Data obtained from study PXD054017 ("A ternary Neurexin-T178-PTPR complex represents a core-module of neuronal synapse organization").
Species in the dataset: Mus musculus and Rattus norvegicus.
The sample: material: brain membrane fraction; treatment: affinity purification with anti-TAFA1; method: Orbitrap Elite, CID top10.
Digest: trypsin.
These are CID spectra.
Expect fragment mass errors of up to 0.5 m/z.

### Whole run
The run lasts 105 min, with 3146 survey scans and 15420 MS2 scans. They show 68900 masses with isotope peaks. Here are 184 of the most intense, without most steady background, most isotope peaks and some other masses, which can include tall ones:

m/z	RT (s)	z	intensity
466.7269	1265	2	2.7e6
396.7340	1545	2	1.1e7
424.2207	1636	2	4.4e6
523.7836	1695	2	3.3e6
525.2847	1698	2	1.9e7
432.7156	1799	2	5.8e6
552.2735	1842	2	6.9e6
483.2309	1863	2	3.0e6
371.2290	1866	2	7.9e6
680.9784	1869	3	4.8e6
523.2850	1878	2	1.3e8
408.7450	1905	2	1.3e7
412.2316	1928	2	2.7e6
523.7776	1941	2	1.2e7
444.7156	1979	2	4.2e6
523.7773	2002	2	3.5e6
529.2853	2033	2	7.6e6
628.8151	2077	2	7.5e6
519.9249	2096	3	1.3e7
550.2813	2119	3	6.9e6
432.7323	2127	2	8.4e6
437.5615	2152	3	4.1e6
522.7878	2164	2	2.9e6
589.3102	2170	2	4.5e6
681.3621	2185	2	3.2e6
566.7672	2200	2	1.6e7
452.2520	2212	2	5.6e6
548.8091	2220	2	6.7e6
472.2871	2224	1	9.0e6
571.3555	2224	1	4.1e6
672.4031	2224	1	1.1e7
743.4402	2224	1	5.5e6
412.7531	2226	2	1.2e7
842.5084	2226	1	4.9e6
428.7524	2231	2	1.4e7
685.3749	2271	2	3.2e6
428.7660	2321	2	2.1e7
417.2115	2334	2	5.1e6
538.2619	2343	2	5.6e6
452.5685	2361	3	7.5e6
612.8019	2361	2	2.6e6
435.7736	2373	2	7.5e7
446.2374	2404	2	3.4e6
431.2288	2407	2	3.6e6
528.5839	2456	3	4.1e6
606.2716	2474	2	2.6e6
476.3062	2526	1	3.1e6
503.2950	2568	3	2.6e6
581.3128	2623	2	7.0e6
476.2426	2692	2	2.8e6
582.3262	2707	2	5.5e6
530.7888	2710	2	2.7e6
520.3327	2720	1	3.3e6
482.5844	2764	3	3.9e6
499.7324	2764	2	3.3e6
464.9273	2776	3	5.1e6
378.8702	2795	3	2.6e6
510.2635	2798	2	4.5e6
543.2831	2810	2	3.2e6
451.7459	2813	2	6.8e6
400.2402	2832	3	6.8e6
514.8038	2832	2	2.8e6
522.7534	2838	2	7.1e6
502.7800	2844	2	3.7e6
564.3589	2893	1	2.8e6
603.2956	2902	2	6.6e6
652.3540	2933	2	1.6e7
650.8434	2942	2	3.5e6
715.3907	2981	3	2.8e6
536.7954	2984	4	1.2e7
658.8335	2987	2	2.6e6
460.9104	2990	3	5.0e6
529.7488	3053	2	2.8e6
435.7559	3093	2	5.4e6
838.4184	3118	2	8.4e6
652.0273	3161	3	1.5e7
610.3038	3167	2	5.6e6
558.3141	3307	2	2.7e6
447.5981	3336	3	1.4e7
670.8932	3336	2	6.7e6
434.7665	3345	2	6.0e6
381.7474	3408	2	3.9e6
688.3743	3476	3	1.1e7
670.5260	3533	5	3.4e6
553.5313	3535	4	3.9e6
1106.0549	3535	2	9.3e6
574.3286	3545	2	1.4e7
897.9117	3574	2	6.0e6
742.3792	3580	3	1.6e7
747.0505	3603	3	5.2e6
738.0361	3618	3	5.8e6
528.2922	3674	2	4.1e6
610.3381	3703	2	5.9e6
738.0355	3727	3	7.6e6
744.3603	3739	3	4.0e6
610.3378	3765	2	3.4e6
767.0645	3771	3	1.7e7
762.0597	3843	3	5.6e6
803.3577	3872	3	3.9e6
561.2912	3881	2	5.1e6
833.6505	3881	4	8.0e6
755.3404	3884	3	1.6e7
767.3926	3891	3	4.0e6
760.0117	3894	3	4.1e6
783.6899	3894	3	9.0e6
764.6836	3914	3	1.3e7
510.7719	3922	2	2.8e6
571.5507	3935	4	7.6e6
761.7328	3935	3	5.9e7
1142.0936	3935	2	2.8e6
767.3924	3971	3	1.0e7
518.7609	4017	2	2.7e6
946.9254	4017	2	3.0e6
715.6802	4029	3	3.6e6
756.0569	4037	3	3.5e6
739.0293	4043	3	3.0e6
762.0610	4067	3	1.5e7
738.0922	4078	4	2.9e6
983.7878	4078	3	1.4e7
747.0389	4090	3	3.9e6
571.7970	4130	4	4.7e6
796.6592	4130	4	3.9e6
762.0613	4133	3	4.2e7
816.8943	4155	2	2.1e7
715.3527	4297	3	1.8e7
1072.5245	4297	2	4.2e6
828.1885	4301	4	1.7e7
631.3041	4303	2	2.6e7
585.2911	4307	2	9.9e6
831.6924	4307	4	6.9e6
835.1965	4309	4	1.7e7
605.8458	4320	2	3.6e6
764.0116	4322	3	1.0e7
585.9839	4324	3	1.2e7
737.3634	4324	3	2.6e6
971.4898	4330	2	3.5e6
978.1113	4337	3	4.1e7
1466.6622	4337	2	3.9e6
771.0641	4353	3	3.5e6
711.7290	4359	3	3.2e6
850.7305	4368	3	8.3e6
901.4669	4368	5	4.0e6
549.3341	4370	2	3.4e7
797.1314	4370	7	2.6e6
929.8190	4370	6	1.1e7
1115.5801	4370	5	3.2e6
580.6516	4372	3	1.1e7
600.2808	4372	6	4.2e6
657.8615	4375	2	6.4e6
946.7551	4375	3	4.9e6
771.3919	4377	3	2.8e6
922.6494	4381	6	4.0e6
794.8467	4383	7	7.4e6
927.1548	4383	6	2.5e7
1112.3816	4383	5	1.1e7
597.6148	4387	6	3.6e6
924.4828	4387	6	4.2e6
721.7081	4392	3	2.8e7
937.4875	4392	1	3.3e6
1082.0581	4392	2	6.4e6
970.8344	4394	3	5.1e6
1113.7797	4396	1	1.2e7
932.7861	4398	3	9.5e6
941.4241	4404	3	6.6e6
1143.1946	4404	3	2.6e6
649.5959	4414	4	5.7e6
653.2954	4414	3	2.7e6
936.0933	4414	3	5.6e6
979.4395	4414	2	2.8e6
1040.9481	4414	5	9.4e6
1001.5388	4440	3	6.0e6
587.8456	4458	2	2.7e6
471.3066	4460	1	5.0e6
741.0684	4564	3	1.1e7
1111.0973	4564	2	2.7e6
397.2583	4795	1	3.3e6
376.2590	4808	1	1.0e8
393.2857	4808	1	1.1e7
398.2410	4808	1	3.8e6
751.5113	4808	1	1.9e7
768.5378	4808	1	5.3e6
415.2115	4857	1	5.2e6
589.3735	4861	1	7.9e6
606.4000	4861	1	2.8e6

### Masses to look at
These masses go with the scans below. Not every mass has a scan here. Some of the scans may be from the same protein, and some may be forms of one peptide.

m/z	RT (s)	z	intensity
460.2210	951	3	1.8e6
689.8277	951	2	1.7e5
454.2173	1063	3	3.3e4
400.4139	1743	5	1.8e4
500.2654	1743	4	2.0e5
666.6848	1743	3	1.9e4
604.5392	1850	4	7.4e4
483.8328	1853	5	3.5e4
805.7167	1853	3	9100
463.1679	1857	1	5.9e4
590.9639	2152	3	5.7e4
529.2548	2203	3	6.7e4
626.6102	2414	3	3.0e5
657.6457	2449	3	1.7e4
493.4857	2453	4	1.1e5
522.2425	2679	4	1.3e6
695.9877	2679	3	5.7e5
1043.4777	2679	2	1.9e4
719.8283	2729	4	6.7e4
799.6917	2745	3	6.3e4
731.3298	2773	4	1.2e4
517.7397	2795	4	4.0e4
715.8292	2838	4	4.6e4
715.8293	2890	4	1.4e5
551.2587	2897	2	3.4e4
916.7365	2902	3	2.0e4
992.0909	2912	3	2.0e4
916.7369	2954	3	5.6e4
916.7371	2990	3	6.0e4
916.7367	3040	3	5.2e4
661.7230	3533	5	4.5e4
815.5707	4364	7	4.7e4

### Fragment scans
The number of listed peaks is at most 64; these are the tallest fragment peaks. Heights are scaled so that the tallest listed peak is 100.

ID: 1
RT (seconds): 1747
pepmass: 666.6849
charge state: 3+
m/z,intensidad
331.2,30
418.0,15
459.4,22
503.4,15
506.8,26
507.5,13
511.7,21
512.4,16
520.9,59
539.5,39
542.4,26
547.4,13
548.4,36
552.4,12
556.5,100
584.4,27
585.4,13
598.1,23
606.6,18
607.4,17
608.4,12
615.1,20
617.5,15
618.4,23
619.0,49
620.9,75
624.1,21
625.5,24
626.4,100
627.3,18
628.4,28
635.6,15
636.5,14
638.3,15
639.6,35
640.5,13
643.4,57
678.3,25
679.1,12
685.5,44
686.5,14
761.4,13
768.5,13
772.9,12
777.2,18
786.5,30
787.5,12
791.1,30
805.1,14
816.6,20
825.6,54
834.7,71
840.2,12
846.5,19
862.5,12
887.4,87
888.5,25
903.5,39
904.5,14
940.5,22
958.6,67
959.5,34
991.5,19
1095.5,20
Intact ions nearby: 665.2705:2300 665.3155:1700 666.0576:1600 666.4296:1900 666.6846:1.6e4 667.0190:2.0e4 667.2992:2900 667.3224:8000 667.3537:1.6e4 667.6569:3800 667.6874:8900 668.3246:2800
Fragment ions: 331.2 -> y3+; 628.4 -> y6+; 685.5 -> y7+; 786.5 -> y8+; 887.4 -> y9+; 958.6 -> y10+; 1095.5 -> y11+; 548.4 -> y11++; 678.3 -> y13++; 643.4 -> b6+; 903.5 -> b8+; 520.9 -> b9++; 556.5 -> b10++; 791.1 -> b15++; 834.7 -> b16++; 768.5 -> y8-H2O+; 626.4 -> b6-NH3+; 547.4 -> b10-H2O++; 825.6 -> b16-H2O++; 627.3 -> b6-NH3+ isotope; 686.5 -> y7+ isotope; 787.5 -> y8+ isotope; 888.5 -> y9+ isotope; 904.5 -> b8+ isotope; 959.5 -> y10+ isotope
Rank 1: VKGRSDPYHATTGPLSPSK - 0.99
From: Gap junction alpha-1 protein (Gja1, P23242)

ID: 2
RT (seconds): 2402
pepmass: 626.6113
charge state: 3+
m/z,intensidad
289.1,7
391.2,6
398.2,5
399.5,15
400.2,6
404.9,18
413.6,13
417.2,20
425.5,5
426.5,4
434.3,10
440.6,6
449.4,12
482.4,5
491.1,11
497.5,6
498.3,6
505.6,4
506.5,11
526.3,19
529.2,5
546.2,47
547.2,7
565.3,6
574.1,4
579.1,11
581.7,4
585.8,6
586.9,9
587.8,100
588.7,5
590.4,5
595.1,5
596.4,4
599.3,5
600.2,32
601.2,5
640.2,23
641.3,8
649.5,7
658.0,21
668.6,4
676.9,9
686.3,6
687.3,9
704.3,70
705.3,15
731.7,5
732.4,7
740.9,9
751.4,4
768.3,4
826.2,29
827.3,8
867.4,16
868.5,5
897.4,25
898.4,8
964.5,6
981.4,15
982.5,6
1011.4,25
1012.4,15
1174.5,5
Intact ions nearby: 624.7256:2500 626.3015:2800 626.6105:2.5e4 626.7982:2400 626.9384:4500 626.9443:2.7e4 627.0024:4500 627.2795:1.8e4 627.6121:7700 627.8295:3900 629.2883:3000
Fragment ions: 289.1 -> y2+; 417.2 -> y3+; 546.2 -> y4+; 704.3 -> y6+; 867.4 -> y7+; 434.3 -> y7++; 981.4 -> y8+; 491.1 -> y8++; 676.9 -> y11++; 740.9 -> y12++; 398.2 -> b4+; 526.3 -> b5+; 640.2 -> b6+; 826.2 -> b7+; 413.6 -> b7++; 897.4 -> b8+; 449.4 -> b8++; 1011.4 -> b9+; 506.5 -> b9++; 1174.5 -> b10+; 587.8 -> b10++; 400.2 -> y3-NH3+; 529.2 -> y4-NH3+; 599.3 -> y5-H2O+; 600.2 -> y5-NH3+; 686.3 -> y6-H2O+; 687.3 -> y6-NH3+; 658.0 -> b12-H2O++; 547.2 -> y4+ isotope; 601.2 -> y5-NH3+ isotope; 641.3 -> b6+ isotope; 705.3 -> y6+ isotope; 827.3 -> b7+ isotope; 868.5 -> y7+ isotope; 898.4 -> b8+ isotope; 982.5 -> y8+ isotope; 1012.4 -> b9+ isotope
Rank 1: QASE[Dehydrated]QNWANYSAEQNR - 0.45; or QAS[Dehydrated]EQNWANYSAEQNR - 0.40
These differ only in where the modification sits.
From: Gap junction alpha-1 protein (Gja1, P23242)

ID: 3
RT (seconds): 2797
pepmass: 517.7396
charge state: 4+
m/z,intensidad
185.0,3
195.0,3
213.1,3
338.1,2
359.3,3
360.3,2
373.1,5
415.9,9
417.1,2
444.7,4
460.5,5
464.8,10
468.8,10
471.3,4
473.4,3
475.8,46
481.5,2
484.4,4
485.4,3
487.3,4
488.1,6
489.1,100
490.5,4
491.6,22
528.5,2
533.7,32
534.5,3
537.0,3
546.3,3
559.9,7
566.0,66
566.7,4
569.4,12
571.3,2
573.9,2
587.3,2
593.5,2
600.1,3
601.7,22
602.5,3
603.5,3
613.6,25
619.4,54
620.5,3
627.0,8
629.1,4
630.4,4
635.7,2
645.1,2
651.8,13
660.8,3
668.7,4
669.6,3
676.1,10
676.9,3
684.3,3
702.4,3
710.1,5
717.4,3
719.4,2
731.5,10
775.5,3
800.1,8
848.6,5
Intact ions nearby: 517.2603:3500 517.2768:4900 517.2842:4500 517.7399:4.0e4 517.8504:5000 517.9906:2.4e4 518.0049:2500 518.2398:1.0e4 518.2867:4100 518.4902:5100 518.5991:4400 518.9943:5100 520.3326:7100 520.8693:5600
Fragment ions: nothing assigned
Rank 1: no confident match

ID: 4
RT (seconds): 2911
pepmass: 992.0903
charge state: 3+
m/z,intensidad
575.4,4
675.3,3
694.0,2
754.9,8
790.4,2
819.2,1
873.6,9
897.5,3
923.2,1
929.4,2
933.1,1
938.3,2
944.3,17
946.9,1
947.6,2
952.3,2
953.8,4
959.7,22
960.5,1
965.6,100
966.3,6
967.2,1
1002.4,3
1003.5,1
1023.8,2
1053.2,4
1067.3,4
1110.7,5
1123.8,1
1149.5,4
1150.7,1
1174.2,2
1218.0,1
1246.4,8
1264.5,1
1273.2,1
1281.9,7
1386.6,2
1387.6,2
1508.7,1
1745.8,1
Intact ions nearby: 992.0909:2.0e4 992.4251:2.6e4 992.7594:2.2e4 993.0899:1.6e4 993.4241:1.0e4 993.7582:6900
Fragment ions: nothing assigned
Rank 1: unknown

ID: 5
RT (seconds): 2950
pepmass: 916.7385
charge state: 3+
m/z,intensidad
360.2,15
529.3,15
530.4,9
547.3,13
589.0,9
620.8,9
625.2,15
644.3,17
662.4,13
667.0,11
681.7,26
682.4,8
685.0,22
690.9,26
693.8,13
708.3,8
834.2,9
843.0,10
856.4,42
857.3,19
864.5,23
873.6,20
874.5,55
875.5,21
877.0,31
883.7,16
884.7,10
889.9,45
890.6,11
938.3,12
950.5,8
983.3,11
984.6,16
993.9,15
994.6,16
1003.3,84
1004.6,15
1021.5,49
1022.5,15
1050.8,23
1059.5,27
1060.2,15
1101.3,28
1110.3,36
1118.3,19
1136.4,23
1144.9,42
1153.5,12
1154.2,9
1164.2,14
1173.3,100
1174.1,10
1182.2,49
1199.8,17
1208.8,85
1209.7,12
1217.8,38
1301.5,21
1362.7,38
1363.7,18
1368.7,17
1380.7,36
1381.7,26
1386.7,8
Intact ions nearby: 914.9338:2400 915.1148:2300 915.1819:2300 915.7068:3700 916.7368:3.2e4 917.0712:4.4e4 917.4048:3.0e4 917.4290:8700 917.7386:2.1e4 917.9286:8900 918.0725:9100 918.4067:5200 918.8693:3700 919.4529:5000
Fragment ions: nothing assigned
Rank 1: unknown

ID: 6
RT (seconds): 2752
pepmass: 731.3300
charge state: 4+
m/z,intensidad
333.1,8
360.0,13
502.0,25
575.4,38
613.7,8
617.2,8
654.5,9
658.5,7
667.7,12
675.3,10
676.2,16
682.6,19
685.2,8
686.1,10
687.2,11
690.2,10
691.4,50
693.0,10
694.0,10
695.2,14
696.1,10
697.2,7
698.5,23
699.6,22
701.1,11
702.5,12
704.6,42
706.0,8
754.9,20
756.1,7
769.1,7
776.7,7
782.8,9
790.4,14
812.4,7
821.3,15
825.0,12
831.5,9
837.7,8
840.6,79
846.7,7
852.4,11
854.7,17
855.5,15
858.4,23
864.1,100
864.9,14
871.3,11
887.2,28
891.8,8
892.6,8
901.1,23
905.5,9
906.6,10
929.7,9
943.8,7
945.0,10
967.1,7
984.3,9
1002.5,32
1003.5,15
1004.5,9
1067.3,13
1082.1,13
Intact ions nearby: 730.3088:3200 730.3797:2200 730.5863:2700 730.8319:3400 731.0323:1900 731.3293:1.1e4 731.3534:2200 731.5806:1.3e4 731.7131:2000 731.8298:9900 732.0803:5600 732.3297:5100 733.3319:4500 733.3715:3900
Fragment ions: 675.3 -> y6+; 905.5 -> y8+; 1002.5 -> y9+; 502.0 -> y9++; 575.4 -> y10++; 754.9 -> y13++; 812.4 -> y22+++; 658.5 -> y6-NH3+; 333.1 -> a3+; 790.4 -> y7+ or b8+; 854.7 -> y15++ or y24+++; 1067.3 -> y19++ or b20++; 1003.5 -> y9+ isotope
Rank 1: [Formyl]-M[Oxidation]GQAGSTISNSHAQPFDFPDDSQNAKK - 0.30; or M[Oxidation]GQAGS[Formyl]TISNSHAQPFDFPDDSQNAKK - 0.15; or M[Oxidation]GQAGST[Formyl]ISNSHAQPFDFPDDSQNAKK - 0.15; or M[Oxidation]GQAGSTISNS[Formyl]HAQPFDFPDDSQNAKK - 0.15
These differ only in where the modification sits.
From: Gap junction alpha-1 protein (Gja1, P23242), if the peptide is right

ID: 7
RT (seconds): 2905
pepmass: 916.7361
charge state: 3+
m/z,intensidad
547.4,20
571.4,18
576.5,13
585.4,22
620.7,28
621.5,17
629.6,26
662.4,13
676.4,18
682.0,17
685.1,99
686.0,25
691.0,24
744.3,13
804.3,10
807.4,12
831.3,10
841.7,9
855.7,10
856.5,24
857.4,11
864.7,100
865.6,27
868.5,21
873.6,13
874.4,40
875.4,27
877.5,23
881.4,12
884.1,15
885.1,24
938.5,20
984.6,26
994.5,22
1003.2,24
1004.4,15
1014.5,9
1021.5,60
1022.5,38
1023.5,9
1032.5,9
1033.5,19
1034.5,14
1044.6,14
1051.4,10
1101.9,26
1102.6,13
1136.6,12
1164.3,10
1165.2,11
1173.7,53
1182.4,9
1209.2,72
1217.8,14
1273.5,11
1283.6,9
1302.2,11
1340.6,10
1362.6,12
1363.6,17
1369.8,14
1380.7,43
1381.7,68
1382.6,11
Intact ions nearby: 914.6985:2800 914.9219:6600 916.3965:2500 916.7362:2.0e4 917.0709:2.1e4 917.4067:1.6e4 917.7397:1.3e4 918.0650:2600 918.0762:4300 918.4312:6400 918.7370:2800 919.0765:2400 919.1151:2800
Fragment ions: nothing assigned
Rank 1: no reliable match

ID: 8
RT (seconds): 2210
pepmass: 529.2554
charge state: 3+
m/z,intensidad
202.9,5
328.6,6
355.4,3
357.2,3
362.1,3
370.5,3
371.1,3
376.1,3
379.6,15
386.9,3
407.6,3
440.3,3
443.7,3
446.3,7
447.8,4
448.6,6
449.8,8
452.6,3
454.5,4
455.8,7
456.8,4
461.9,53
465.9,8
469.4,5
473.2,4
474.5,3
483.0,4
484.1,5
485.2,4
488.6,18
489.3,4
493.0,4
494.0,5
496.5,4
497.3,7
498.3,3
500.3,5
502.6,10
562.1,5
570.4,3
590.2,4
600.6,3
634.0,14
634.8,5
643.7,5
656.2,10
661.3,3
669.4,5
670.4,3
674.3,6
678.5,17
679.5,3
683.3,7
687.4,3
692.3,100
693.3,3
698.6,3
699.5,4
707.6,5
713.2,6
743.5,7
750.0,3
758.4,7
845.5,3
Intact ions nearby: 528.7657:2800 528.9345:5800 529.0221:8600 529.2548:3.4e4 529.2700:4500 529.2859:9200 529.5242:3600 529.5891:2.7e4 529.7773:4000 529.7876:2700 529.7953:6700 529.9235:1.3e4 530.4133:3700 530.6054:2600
Fragment ions: 656.2 -> y6+; 713.2 -> y7+; 692.3 -> y13++; 461.9 -> y13+++; 202.9 -> b2+
Rank 1: SDPYHATTGPLS[Formyl]PSK - 0.40; or SDPYHATTGPLSPS[Formyl]K - 0.40; or SDPYHATTGPLSPSK[Formyl] - 0.05
These differ only in where the modification sits.
From: Gap junction alpha-1 protein (Gja1, P23242)

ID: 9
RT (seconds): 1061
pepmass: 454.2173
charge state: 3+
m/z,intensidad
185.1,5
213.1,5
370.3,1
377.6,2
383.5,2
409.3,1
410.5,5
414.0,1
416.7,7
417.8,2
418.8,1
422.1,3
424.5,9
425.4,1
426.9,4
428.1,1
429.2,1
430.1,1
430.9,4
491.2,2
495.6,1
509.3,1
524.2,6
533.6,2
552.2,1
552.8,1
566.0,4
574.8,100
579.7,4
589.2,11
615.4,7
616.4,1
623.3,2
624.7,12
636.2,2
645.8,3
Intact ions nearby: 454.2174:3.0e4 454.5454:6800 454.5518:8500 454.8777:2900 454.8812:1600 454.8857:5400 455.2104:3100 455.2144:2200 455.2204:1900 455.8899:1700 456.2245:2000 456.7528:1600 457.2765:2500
Fragment ions: 422.1 -> y3+; 524.2 -> y9++; 574.8 -> y10++; 624.7 -> y11++; 416.7 -> y11+++; 213.1 -> b2+; 426.9 -> b8++; 491.2 -> y4-H2O+; 185.1 -> a2+
Rank 1: LVTGD[Dehydrated]RNNSSC[Carbamidomethyl]R - 0.45; or LVTGDRNNS[Dehydrated]SC[Carbamidomethyl]R - 0.25
These differ only in where the modification sits.
From: Gap junction alpha-1 protein (Gja1, P23242), if the peptide is right

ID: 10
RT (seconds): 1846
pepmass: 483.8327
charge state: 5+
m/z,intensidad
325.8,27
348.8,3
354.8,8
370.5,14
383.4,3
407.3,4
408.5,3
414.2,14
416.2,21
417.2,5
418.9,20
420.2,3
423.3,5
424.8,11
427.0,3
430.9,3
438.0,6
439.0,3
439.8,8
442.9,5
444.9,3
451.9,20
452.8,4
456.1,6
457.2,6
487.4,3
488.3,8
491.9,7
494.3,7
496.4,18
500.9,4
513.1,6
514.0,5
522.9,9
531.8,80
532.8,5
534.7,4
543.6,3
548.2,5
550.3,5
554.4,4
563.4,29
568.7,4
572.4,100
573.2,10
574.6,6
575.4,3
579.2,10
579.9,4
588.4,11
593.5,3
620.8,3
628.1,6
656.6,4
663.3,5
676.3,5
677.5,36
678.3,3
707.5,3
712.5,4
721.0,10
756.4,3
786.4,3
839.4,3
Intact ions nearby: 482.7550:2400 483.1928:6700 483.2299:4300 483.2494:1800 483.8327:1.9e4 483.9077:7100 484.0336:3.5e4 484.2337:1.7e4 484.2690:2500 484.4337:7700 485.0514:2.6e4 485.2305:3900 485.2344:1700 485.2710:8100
Fragment ions: 548.2 -> y5+; 663.3 -> y6+; 439.8 -> y8++; 531.8 -> y10++; 588.4 -> y11++; 416.2 -> b4+; 676.3 -> b6+; 572.4 -> b11++; 677.5 -> b13++; 721.0 -> b14++; 563.4 -> b11-H2O++; 417.2 -> b4+ isotope
Rank 1: GRSDPYHATTGPLSPSKDC[Carbamidomethyl]GSPK - 0.99
From: Gap junction alpha-1 protein (Gja1, P23242)

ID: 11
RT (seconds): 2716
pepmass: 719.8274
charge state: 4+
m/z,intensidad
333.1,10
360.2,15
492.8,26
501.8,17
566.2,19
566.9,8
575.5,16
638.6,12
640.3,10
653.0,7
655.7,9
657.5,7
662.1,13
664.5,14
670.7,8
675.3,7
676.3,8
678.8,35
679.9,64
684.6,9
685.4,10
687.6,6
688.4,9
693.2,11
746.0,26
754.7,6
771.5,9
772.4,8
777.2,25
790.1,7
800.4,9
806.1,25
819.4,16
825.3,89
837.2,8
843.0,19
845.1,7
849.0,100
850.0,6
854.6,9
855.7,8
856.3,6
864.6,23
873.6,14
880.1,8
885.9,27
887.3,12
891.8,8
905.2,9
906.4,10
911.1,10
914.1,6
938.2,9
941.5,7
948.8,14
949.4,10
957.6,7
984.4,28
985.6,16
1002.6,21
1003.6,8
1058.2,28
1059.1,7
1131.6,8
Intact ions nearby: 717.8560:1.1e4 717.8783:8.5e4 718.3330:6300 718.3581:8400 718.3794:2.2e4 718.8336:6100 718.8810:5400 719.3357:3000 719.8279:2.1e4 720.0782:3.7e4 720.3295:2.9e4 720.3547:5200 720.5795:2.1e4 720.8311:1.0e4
Fragment ions: 657.5 -> y6+; 887.3 -> y8+; 984.4 -> y9+; 492.8 -> y9++; 1131.6 -> y10+; 746.0 -> y13++; 914.1 -> y16++; 957.6 -> y17++; 1058.2 -> y19++; 777.2 -> y21+++; 825.3 -> y23+++; 849.0 -> y24+++; 333.1 -> b3+; 873.6 -> b17++; 640.3 -> y6-NH3+; 864.6 -> b17-H2O++; 938.2 -> b18-H2O++; 985.6 -> y9+ isotope
Rank 1: M[Oxidation]GQAGSTISNSHAQPFDFPDDS[Dehydrated]QNAKK - 0.15; or M[Oxidation]GQAGSTISNSHAQPFD[Dehydrated]FPDDSQNAKK - 0.15; or M[Oxidation]GQAGSTISNSHAQPFDFPDD[Dehydrated]SQNAKK - 0.15; or M[Oxidation]GQAGSTISNS[Dehydrated]HAQPFDFPDDSQNAKK - 0.15
These differ only in where the modification sits.
From: Gap junction alpha-1 protein (Gja1, P23242), if the peptide is right

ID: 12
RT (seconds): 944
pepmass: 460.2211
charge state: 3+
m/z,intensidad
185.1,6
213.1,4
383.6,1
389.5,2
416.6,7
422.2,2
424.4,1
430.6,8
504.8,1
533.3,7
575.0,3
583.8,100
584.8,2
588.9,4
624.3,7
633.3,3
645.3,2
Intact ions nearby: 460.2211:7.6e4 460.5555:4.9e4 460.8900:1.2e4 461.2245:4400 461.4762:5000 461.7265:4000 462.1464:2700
Fragment ions: 422.2 -> y3+; 533.3 -> y9++; 583.8 -> y10++; 633.3 -> y11++; 213.1 -> b2+; 185.1 -> a2+
Rank 1: LVTGDRNNSSC[Carbamidomethyl]R - 0.90
From: Gap junction alpha-1 protein (Gja1, P23242)

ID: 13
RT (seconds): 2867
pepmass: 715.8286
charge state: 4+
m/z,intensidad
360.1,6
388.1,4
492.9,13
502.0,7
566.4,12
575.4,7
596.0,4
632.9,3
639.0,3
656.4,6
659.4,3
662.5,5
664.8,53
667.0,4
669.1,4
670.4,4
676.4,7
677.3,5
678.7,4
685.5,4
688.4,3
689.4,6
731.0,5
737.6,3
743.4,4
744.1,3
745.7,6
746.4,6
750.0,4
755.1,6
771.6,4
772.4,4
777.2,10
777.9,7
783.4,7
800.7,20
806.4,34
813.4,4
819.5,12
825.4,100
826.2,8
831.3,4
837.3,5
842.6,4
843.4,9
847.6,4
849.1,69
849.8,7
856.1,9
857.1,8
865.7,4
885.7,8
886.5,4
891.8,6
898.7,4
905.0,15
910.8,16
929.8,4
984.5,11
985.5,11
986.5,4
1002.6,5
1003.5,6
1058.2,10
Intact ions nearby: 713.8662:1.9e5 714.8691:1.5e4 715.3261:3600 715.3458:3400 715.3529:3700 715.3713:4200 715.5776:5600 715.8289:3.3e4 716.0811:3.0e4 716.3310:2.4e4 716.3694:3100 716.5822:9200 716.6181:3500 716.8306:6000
Fragment ions: 772.4 -> y7+; 984.5 -> y9+; 492.9 -> y9++; 566.4 -> y10++; 1058.2 -> y19++; 777.2 -> y21+++; 806.4 -> y22+++; 825.4 -> y23+++; 849.1 -> y24+++; 910.8 -> y26+++; 388.1 -> b4+; 746.4 -> b8+; 905.0 -> y16-H2O++ or y26-NH3+++
Rank 1: MGQAGSTISNSHAQPFDFPDDS[Dehydrated]QNAKK - 0.20; or MGQAGSTISNS[Dehydrated]HAQPFDFPDDSQNAKK - 0.15; or MGQAGSTISNSHAQPFD[Dehydrated]FPDDSQNAKK - 0.15; or MGQAGSTISNSHAQPFDFPDD[Dehydrated]SQNAKK - 0.15
These differ only in where the modification sits.
From: Gap junction alpha-1 protein (Gja1, P23242), if the peptide is right

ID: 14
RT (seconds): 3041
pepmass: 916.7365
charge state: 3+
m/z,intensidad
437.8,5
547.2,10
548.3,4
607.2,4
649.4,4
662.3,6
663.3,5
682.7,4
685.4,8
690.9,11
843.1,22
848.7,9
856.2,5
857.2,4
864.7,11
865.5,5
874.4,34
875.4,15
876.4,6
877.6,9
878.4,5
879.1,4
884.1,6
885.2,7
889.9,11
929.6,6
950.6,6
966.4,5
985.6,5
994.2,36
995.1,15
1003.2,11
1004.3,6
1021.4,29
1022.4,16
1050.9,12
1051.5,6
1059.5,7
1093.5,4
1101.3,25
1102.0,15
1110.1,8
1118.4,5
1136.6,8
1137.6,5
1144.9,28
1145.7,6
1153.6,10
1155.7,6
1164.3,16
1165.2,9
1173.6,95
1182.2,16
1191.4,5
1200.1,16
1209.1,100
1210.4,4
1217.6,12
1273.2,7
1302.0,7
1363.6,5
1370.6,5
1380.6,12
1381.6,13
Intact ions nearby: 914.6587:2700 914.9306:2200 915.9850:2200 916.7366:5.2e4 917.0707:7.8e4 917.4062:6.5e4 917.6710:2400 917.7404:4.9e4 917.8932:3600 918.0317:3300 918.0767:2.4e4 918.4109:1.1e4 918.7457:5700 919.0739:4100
Fragment ions: nothing assigned
Rank 1: unknown

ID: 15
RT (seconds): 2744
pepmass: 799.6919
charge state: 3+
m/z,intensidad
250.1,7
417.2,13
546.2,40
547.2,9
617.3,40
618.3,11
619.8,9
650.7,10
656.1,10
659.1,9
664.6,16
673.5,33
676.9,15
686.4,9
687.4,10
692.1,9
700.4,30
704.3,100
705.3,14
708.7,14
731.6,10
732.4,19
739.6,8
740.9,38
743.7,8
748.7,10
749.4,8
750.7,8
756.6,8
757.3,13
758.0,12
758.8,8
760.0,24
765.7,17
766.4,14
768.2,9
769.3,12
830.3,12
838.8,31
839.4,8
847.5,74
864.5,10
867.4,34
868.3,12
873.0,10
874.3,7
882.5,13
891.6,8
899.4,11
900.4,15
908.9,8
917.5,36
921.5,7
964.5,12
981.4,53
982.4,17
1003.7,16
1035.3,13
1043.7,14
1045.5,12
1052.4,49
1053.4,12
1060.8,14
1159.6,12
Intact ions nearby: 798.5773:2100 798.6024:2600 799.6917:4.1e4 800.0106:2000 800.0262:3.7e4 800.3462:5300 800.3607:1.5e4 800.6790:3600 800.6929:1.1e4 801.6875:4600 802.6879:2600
Fragment ions: 417.2 -> y3+; 546.2 -> y4+; 617.3 -> y5+; 704.3 -> y6+; 867.4 -> y7+; 981.4 -> y8+; 1052.4 -> y9+; 619.8 -> y10++; 676.9 -> y11++; 740.9 -> y12++; 1003.7 -> y17++; 917.5 -> b8+; 1045.5 -> b9+; 1159.6 -> b10+; 673.5 -> b11++; 708.7 -> b12++; 847.5 -> b14++; 899.4 -> b8-H2O+; 250.1 -> a2+; 547.2 -> y4+ isotope; 618.3 -> y5+ isotope; 705.3 -> y6+ isotope; 868.3 -> y7+ isotope; 982.4 -> y8+ isotope; 1053.4 -> y9+ isotope
Rank 1: NYNKQASE[Dehydrated]QNWANYSAEQNR - 0.50; or NYNKQAS[Dehydrated]EQNWANYSAEQNR - 0.40
These differ only in where the modification sits.
From: Gap junction alpha-1 protein (Gja1, P23242)

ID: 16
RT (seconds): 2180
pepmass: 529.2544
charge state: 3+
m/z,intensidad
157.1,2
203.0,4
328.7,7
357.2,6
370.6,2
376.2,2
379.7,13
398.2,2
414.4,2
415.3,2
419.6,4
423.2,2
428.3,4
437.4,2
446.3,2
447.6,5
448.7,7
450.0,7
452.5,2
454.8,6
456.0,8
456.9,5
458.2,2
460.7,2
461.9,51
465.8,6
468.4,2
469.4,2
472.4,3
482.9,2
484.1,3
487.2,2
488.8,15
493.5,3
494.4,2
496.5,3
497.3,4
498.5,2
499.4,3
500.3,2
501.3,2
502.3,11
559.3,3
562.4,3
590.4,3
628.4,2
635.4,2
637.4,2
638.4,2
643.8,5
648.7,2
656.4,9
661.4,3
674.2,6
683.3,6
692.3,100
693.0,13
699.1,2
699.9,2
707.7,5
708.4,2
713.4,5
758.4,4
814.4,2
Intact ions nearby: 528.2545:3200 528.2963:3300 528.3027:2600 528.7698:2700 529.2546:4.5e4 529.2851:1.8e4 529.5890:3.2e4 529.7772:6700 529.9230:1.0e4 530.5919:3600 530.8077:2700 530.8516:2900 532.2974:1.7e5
Fragment ions: 559.3 -> y5+; 656.4 -> y6+; 713.4 -> y7+; 357.2 -> y7++; 814.4 -> y8+; 692.3 -> y13++; 461.9 -> y13+++; 203.0 -> b2+
Rank 1: SDPYHATTGPLS[Formyl]PSK - 0.70; or SDPYHATTGPLSPS[Formyl]K - 0.15
These differ only in where the modification sits.
From: Gap junction alpha-1 protein (Gja1, P23242)

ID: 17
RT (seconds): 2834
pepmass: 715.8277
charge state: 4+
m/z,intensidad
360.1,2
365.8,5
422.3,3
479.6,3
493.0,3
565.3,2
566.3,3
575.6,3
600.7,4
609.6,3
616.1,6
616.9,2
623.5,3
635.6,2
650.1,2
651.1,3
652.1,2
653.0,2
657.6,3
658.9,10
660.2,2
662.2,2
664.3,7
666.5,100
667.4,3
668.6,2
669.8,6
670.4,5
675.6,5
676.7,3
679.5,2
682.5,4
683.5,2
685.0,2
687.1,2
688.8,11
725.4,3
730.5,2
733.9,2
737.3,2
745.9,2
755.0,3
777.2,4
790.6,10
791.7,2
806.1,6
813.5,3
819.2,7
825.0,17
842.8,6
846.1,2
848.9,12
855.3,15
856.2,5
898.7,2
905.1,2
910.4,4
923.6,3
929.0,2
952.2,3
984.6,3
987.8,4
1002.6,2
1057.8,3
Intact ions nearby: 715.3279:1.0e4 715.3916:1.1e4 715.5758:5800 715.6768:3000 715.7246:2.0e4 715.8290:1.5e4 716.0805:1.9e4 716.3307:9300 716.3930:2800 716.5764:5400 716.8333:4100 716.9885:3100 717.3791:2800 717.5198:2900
Fragment ions: 1002.6 -> y9+; 825.0 -> y23+++; 848.9 -> y24+++; 790.6 -> y7+ or b16-NH3++
Rank 1: MGQAGSTIS[Dehydrated]NSHAQPFDFPDDSQNAKK - 0.35; or MGQAGSTISNS[Dehydrated]HAQPFDFPDDSQNAKK - 0.30; or MGQAGST[Dehydrated]ISNSHAQPFDFPDDSQNAKK - 0.10; or MGQAGS[Dehydrated]TISNSHAQPFDFPDDSQNAKK - 0.05
These differ only in where the modification sits.
From: Gap junction alpha-1 protein (Gja1, P23242)

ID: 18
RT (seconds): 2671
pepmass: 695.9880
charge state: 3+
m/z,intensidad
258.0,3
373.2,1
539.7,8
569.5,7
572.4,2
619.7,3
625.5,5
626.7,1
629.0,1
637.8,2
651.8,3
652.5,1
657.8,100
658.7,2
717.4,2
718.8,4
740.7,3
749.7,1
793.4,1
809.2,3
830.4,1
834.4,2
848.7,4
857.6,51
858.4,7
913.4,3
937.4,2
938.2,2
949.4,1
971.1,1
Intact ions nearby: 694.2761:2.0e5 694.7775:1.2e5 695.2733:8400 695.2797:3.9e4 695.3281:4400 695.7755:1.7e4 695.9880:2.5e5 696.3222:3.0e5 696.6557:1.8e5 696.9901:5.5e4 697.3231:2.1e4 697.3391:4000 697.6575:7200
Fragment ions: 569.5 -> y9++; 740.7 -> y12++; 809.2 -> y13++; 539.7 -> y13+++; 857.6 -> y14++; 625.5 -> y15+++; 657.8 -> y16+++; 949.4 -> b8+; 258.0 -> y2-H2O+
Rank 1: DPC[Carbamidomethyl]PHQVDC[Carbamidomethyl]FLSRPTEK - 0.99
From: Gap junction alpha-1 protein (Gja1, P23242)

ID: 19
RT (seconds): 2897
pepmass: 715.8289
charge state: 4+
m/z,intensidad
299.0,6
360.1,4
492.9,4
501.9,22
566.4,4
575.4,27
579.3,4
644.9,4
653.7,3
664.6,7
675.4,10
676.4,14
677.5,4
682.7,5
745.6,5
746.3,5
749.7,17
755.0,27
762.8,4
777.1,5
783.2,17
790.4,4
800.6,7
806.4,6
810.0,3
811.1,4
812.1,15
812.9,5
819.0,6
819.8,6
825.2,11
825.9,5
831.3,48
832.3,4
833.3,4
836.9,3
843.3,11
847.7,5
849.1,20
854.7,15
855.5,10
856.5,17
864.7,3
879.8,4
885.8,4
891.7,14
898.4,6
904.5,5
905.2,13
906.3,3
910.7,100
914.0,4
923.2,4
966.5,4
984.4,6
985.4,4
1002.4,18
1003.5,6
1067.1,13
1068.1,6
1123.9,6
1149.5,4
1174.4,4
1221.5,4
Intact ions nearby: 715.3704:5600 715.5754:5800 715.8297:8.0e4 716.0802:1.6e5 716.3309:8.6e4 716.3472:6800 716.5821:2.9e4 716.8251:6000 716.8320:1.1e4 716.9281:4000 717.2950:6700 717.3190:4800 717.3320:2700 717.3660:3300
Fragment ions: 675.4 -> y6+; 790.4 -> y7+; 905.2 -> y8+; 1002.4 -> y9+; 501.9 -> y9++; 1149.5 -> y10+; 575.4 -> y10++; 755.0 -> y13++; 854.7 -> y15++; 966.5 -> y17++; 1067.1 -> y19++; 749.7 -> y20+++; 825.2 -> y23+++; 849.1 -> y24+++; 891.7 -> y25+++; 910.7 -> y26+++; 856.5 -> b17++; 984.4 -> y9-H2O+; 906.3 -> y8+ isotope; 1003.5 -> y9+ isotope
Rank 1: MGQAGST[Dehydrated]ISNSHAQPFDFPDDSQNAKK - 0.25; or MGQAGS[Dehydrated]TISNSHAQPFDFPDDSQNAKK - 0.25; or MGQAGSTIS[Dehydrated]NSHAQPFDFPDDSQNAKK - 0.15; or MGQAGSTISNS[Dehydrated]HAQPFDFPDDSQNAKK - 0.15
These differ only in where the modification sits.
From: Gap junction alpha-1 protein (Gja1, P23242), if the peptide is right

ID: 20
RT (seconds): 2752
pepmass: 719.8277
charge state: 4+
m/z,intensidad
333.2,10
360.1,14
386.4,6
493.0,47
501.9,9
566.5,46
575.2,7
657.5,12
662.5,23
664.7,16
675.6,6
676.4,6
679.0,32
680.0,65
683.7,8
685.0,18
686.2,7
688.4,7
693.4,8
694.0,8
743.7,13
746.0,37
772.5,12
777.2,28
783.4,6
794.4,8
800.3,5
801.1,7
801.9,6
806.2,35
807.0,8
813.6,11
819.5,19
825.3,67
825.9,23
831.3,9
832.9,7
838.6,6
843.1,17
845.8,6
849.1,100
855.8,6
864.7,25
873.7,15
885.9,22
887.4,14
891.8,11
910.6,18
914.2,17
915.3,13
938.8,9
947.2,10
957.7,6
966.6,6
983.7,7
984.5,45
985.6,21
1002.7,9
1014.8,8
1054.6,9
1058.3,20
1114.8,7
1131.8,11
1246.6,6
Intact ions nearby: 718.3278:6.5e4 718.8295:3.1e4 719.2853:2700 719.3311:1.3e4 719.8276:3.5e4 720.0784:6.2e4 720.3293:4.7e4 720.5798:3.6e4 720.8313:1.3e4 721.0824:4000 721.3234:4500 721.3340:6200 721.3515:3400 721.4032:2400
Fragment ions: nothing assigned
Rank 1: not identified

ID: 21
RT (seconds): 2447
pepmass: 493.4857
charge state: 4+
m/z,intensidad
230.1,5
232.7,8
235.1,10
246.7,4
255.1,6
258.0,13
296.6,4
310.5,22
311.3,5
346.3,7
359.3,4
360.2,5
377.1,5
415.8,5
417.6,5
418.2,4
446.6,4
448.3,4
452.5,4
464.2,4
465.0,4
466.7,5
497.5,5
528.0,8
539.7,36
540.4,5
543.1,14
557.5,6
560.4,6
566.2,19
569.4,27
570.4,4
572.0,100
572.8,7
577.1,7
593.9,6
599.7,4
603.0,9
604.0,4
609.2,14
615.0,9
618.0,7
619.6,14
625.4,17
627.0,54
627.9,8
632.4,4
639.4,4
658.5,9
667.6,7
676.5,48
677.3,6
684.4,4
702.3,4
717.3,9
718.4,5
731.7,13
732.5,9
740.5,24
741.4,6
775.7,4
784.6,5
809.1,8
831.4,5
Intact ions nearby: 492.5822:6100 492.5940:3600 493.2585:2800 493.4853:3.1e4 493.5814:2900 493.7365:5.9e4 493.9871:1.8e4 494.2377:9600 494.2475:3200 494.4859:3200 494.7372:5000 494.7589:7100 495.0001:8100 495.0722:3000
Against scan 18, the neutral mass is about 115.03 Da lighter. The peaks in common include that scan's y9++, y13++, y13+++ and y15+++.
Fragment ions: 377.1 -> y3+; 717.3 -> y6+; 569.4 -> y9++; 627.0 -> y10++; 676.5 -> y11++; 809.1 -> y13++; 539.7 -> y13+++; 625.4 -> y15+++; 258.0 -> b2+; 310.5 -> b5++; 609.2 -> b15+++; 230.1 -> a2+; 566.2 -> b14+++ or y14-H2O+++; 740.5 -> y12++ or b12-H2O++
Rank 1: PC[Carbamidomethyl]PHQVDC[Carbamidomethyl]FLSRPTEK - 0.99
From: Gap junction alpha-1 protein (Gja1, P23242)

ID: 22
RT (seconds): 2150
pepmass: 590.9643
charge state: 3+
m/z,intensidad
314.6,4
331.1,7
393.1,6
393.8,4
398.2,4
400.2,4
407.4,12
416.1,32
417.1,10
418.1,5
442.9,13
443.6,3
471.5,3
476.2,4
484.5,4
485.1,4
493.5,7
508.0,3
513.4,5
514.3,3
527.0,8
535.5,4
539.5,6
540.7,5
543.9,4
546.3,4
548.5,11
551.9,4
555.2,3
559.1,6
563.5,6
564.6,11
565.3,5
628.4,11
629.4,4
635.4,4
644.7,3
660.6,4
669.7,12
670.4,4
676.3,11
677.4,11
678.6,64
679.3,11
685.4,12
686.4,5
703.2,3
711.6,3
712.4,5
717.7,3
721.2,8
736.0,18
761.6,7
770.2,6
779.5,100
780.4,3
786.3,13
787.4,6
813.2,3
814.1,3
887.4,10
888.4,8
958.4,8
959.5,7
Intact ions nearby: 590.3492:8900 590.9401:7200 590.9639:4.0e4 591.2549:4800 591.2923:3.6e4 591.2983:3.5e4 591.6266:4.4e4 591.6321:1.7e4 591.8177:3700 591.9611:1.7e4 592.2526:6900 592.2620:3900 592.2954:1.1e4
Compared with scan 1, this peptide measures about 227.16 Da lighter. Shared peaks include scan 1's y3+, y6+, y7+, y8+, y9+, y10+, y11++ and y13++. Moved by the same mass, divided by the ion's charge: scan 1's b6+ to 416.1 (b4+ here), b8+ to 676.3 (b6+ here), b9++ to 407.4 (b7++ here), b10++ to 442.9 (b8++ here), b15++ to 677.4 (b13++ here).
Fragment ions: 331.1 -> y3+; 628.4 -> y6+; 685.4 -> y7+; 786.3 -> y8+; 887.4 -> y9+; 958.4 -> y10+; 548.5 -> y11++; 678.6 -> y13++; 736.0 -> y14++; 779.5 -> y15++; 416.1 -> b4+; 676.3 -> b6+; 407.4 -> b7++; 442.9 -> b8++; 677.4 -> b13++; 400.2 -> y4-H2O+; 417.1 -> b4+ isotope; 629.4 -> y6+ isotope; 686.4 -> y7+ isotope; 787.4 -> y8+ isotope
Rank 1: GRSDPYHATTGPLSPSK - 0.99
From: Gap junction alpha-1 protein (Gja1, P23242)

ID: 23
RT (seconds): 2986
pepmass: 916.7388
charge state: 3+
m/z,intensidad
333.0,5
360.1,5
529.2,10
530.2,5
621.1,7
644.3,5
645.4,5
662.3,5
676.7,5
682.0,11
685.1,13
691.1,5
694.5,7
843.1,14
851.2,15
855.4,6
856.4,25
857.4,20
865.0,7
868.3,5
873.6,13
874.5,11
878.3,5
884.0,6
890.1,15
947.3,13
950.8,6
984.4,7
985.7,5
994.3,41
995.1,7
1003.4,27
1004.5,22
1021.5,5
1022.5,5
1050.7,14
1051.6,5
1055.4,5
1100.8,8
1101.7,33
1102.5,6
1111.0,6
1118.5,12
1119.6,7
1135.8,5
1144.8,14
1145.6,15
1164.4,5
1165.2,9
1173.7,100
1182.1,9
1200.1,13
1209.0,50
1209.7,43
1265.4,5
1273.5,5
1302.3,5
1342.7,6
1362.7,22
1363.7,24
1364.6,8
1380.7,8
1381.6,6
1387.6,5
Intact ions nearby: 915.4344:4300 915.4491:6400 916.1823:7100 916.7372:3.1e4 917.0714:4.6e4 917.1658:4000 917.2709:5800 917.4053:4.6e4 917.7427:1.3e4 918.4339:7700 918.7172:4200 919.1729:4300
Fragment ions: nothing assigned
Rank 1: not identified

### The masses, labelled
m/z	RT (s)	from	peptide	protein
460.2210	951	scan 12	LVTGDRNNSSC[Carbamidomethyl]R	Gja1
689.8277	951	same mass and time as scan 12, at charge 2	LVTGDRNNSSC[Carbamidomethyl]R	Gja1
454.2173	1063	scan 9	LVTGD[Dehydrated]RNNSSC[Carbamidomethyl]R (only a guess)	Gja1, if the peptide is right
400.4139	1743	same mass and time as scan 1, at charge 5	VKGRSDPYHATTGPLSPSK	Gja1
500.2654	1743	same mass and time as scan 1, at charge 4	VKGRSDPYHATTGPLSPSK	Gja1
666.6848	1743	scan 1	VKGRSDPYHATTGPLSPSK	Gja1
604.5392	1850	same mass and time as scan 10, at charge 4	GRSDPYHATTGPLSPSKDC[Carbamidomethyl]GSPK	Gja1
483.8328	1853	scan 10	GRSDPYHATTGPLSPSKDC[Carbamidomethyl]GSPK	Gja1
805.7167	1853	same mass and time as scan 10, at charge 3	GRSDPYHATTGPLSPSKDC[Carbamidomethyl]GSPK	Gja1
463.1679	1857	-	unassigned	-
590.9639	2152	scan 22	GRSDPYHATTGPLSPSK	Gja1
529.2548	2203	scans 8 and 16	SDPYHATTGPLS[Formyl]PSK (site uncertain)	Gja1
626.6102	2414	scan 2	QASE[Dehydrated]QNWANYSAEQNR (site uncertain)	Gja1
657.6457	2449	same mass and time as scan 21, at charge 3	PC[Carbamidomethyl]PHQVDC[Carbamidomethyl]FLSRPTEK	Gja1
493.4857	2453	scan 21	PC[Carbamidomethyl]PHQVDC[Carbamidomethyl]FLSRPTEK	Gja1
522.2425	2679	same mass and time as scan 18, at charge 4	DPC[Carbamidomethyl]PHQVDC[Carbamidomethyl]FLSRPTEK	Gja1
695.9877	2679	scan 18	DPC[Carbamidomethyl]PHQVDC[Carbamidomethyl]FLSRPTEK	Gja1
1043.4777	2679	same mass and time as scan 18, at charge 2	DPC[Carbamidomethyl]PHQVDC[Carbamidomethyl]FLSRPTEK	Gja1
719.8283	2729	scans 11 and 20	M[Oxidation]GQAGSTISNSHAQPFDFPDDS[Dehydrated]QNAKK (only a guess)	Gja1, if the peptide is right
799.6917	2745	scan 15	NYNKQASE[Dehydrated]QNWANYSAEQNR (site uncertain)	Gja1
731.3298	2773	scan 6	[Formyl]-M[Oxidation]GQAGSTISNSHAQPFDFPDDSQNAKK (only a guess)	Gja1, if the peptide is right
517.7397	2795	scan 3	unassigned	-
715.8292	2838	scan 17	MGQAGSTIS[Dehydrated]NSHAQPFDFPDDSQNAKK (site uncertain)	Gja1
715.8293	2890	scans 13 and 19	MGQAGST[Dehydrated]ISNSHAQPFDFPDDSQNAKK (only a guess)	Gja1, if the peptide is right
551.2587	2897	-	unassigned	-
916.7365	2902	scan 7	unassigned	-
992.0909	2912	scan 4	unassigned	-
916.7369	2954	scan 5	unassigned	-
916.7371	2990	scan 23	unassigned	-
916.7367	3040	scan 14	unassigned	-
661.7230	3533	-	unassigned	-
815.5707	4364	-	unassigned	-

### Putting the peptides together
- Scans 1, 2, 8, 10, 12, 15, 16, 17, 18, 21 and 22: 10 peptides of Gap junction alpha-1 protein (Gja1, P23242). These scans cover residues 190-206, 240-264 and 288-346 of its 382 residues. Scans 6, 9, 11, 13 and 19 may belong here too.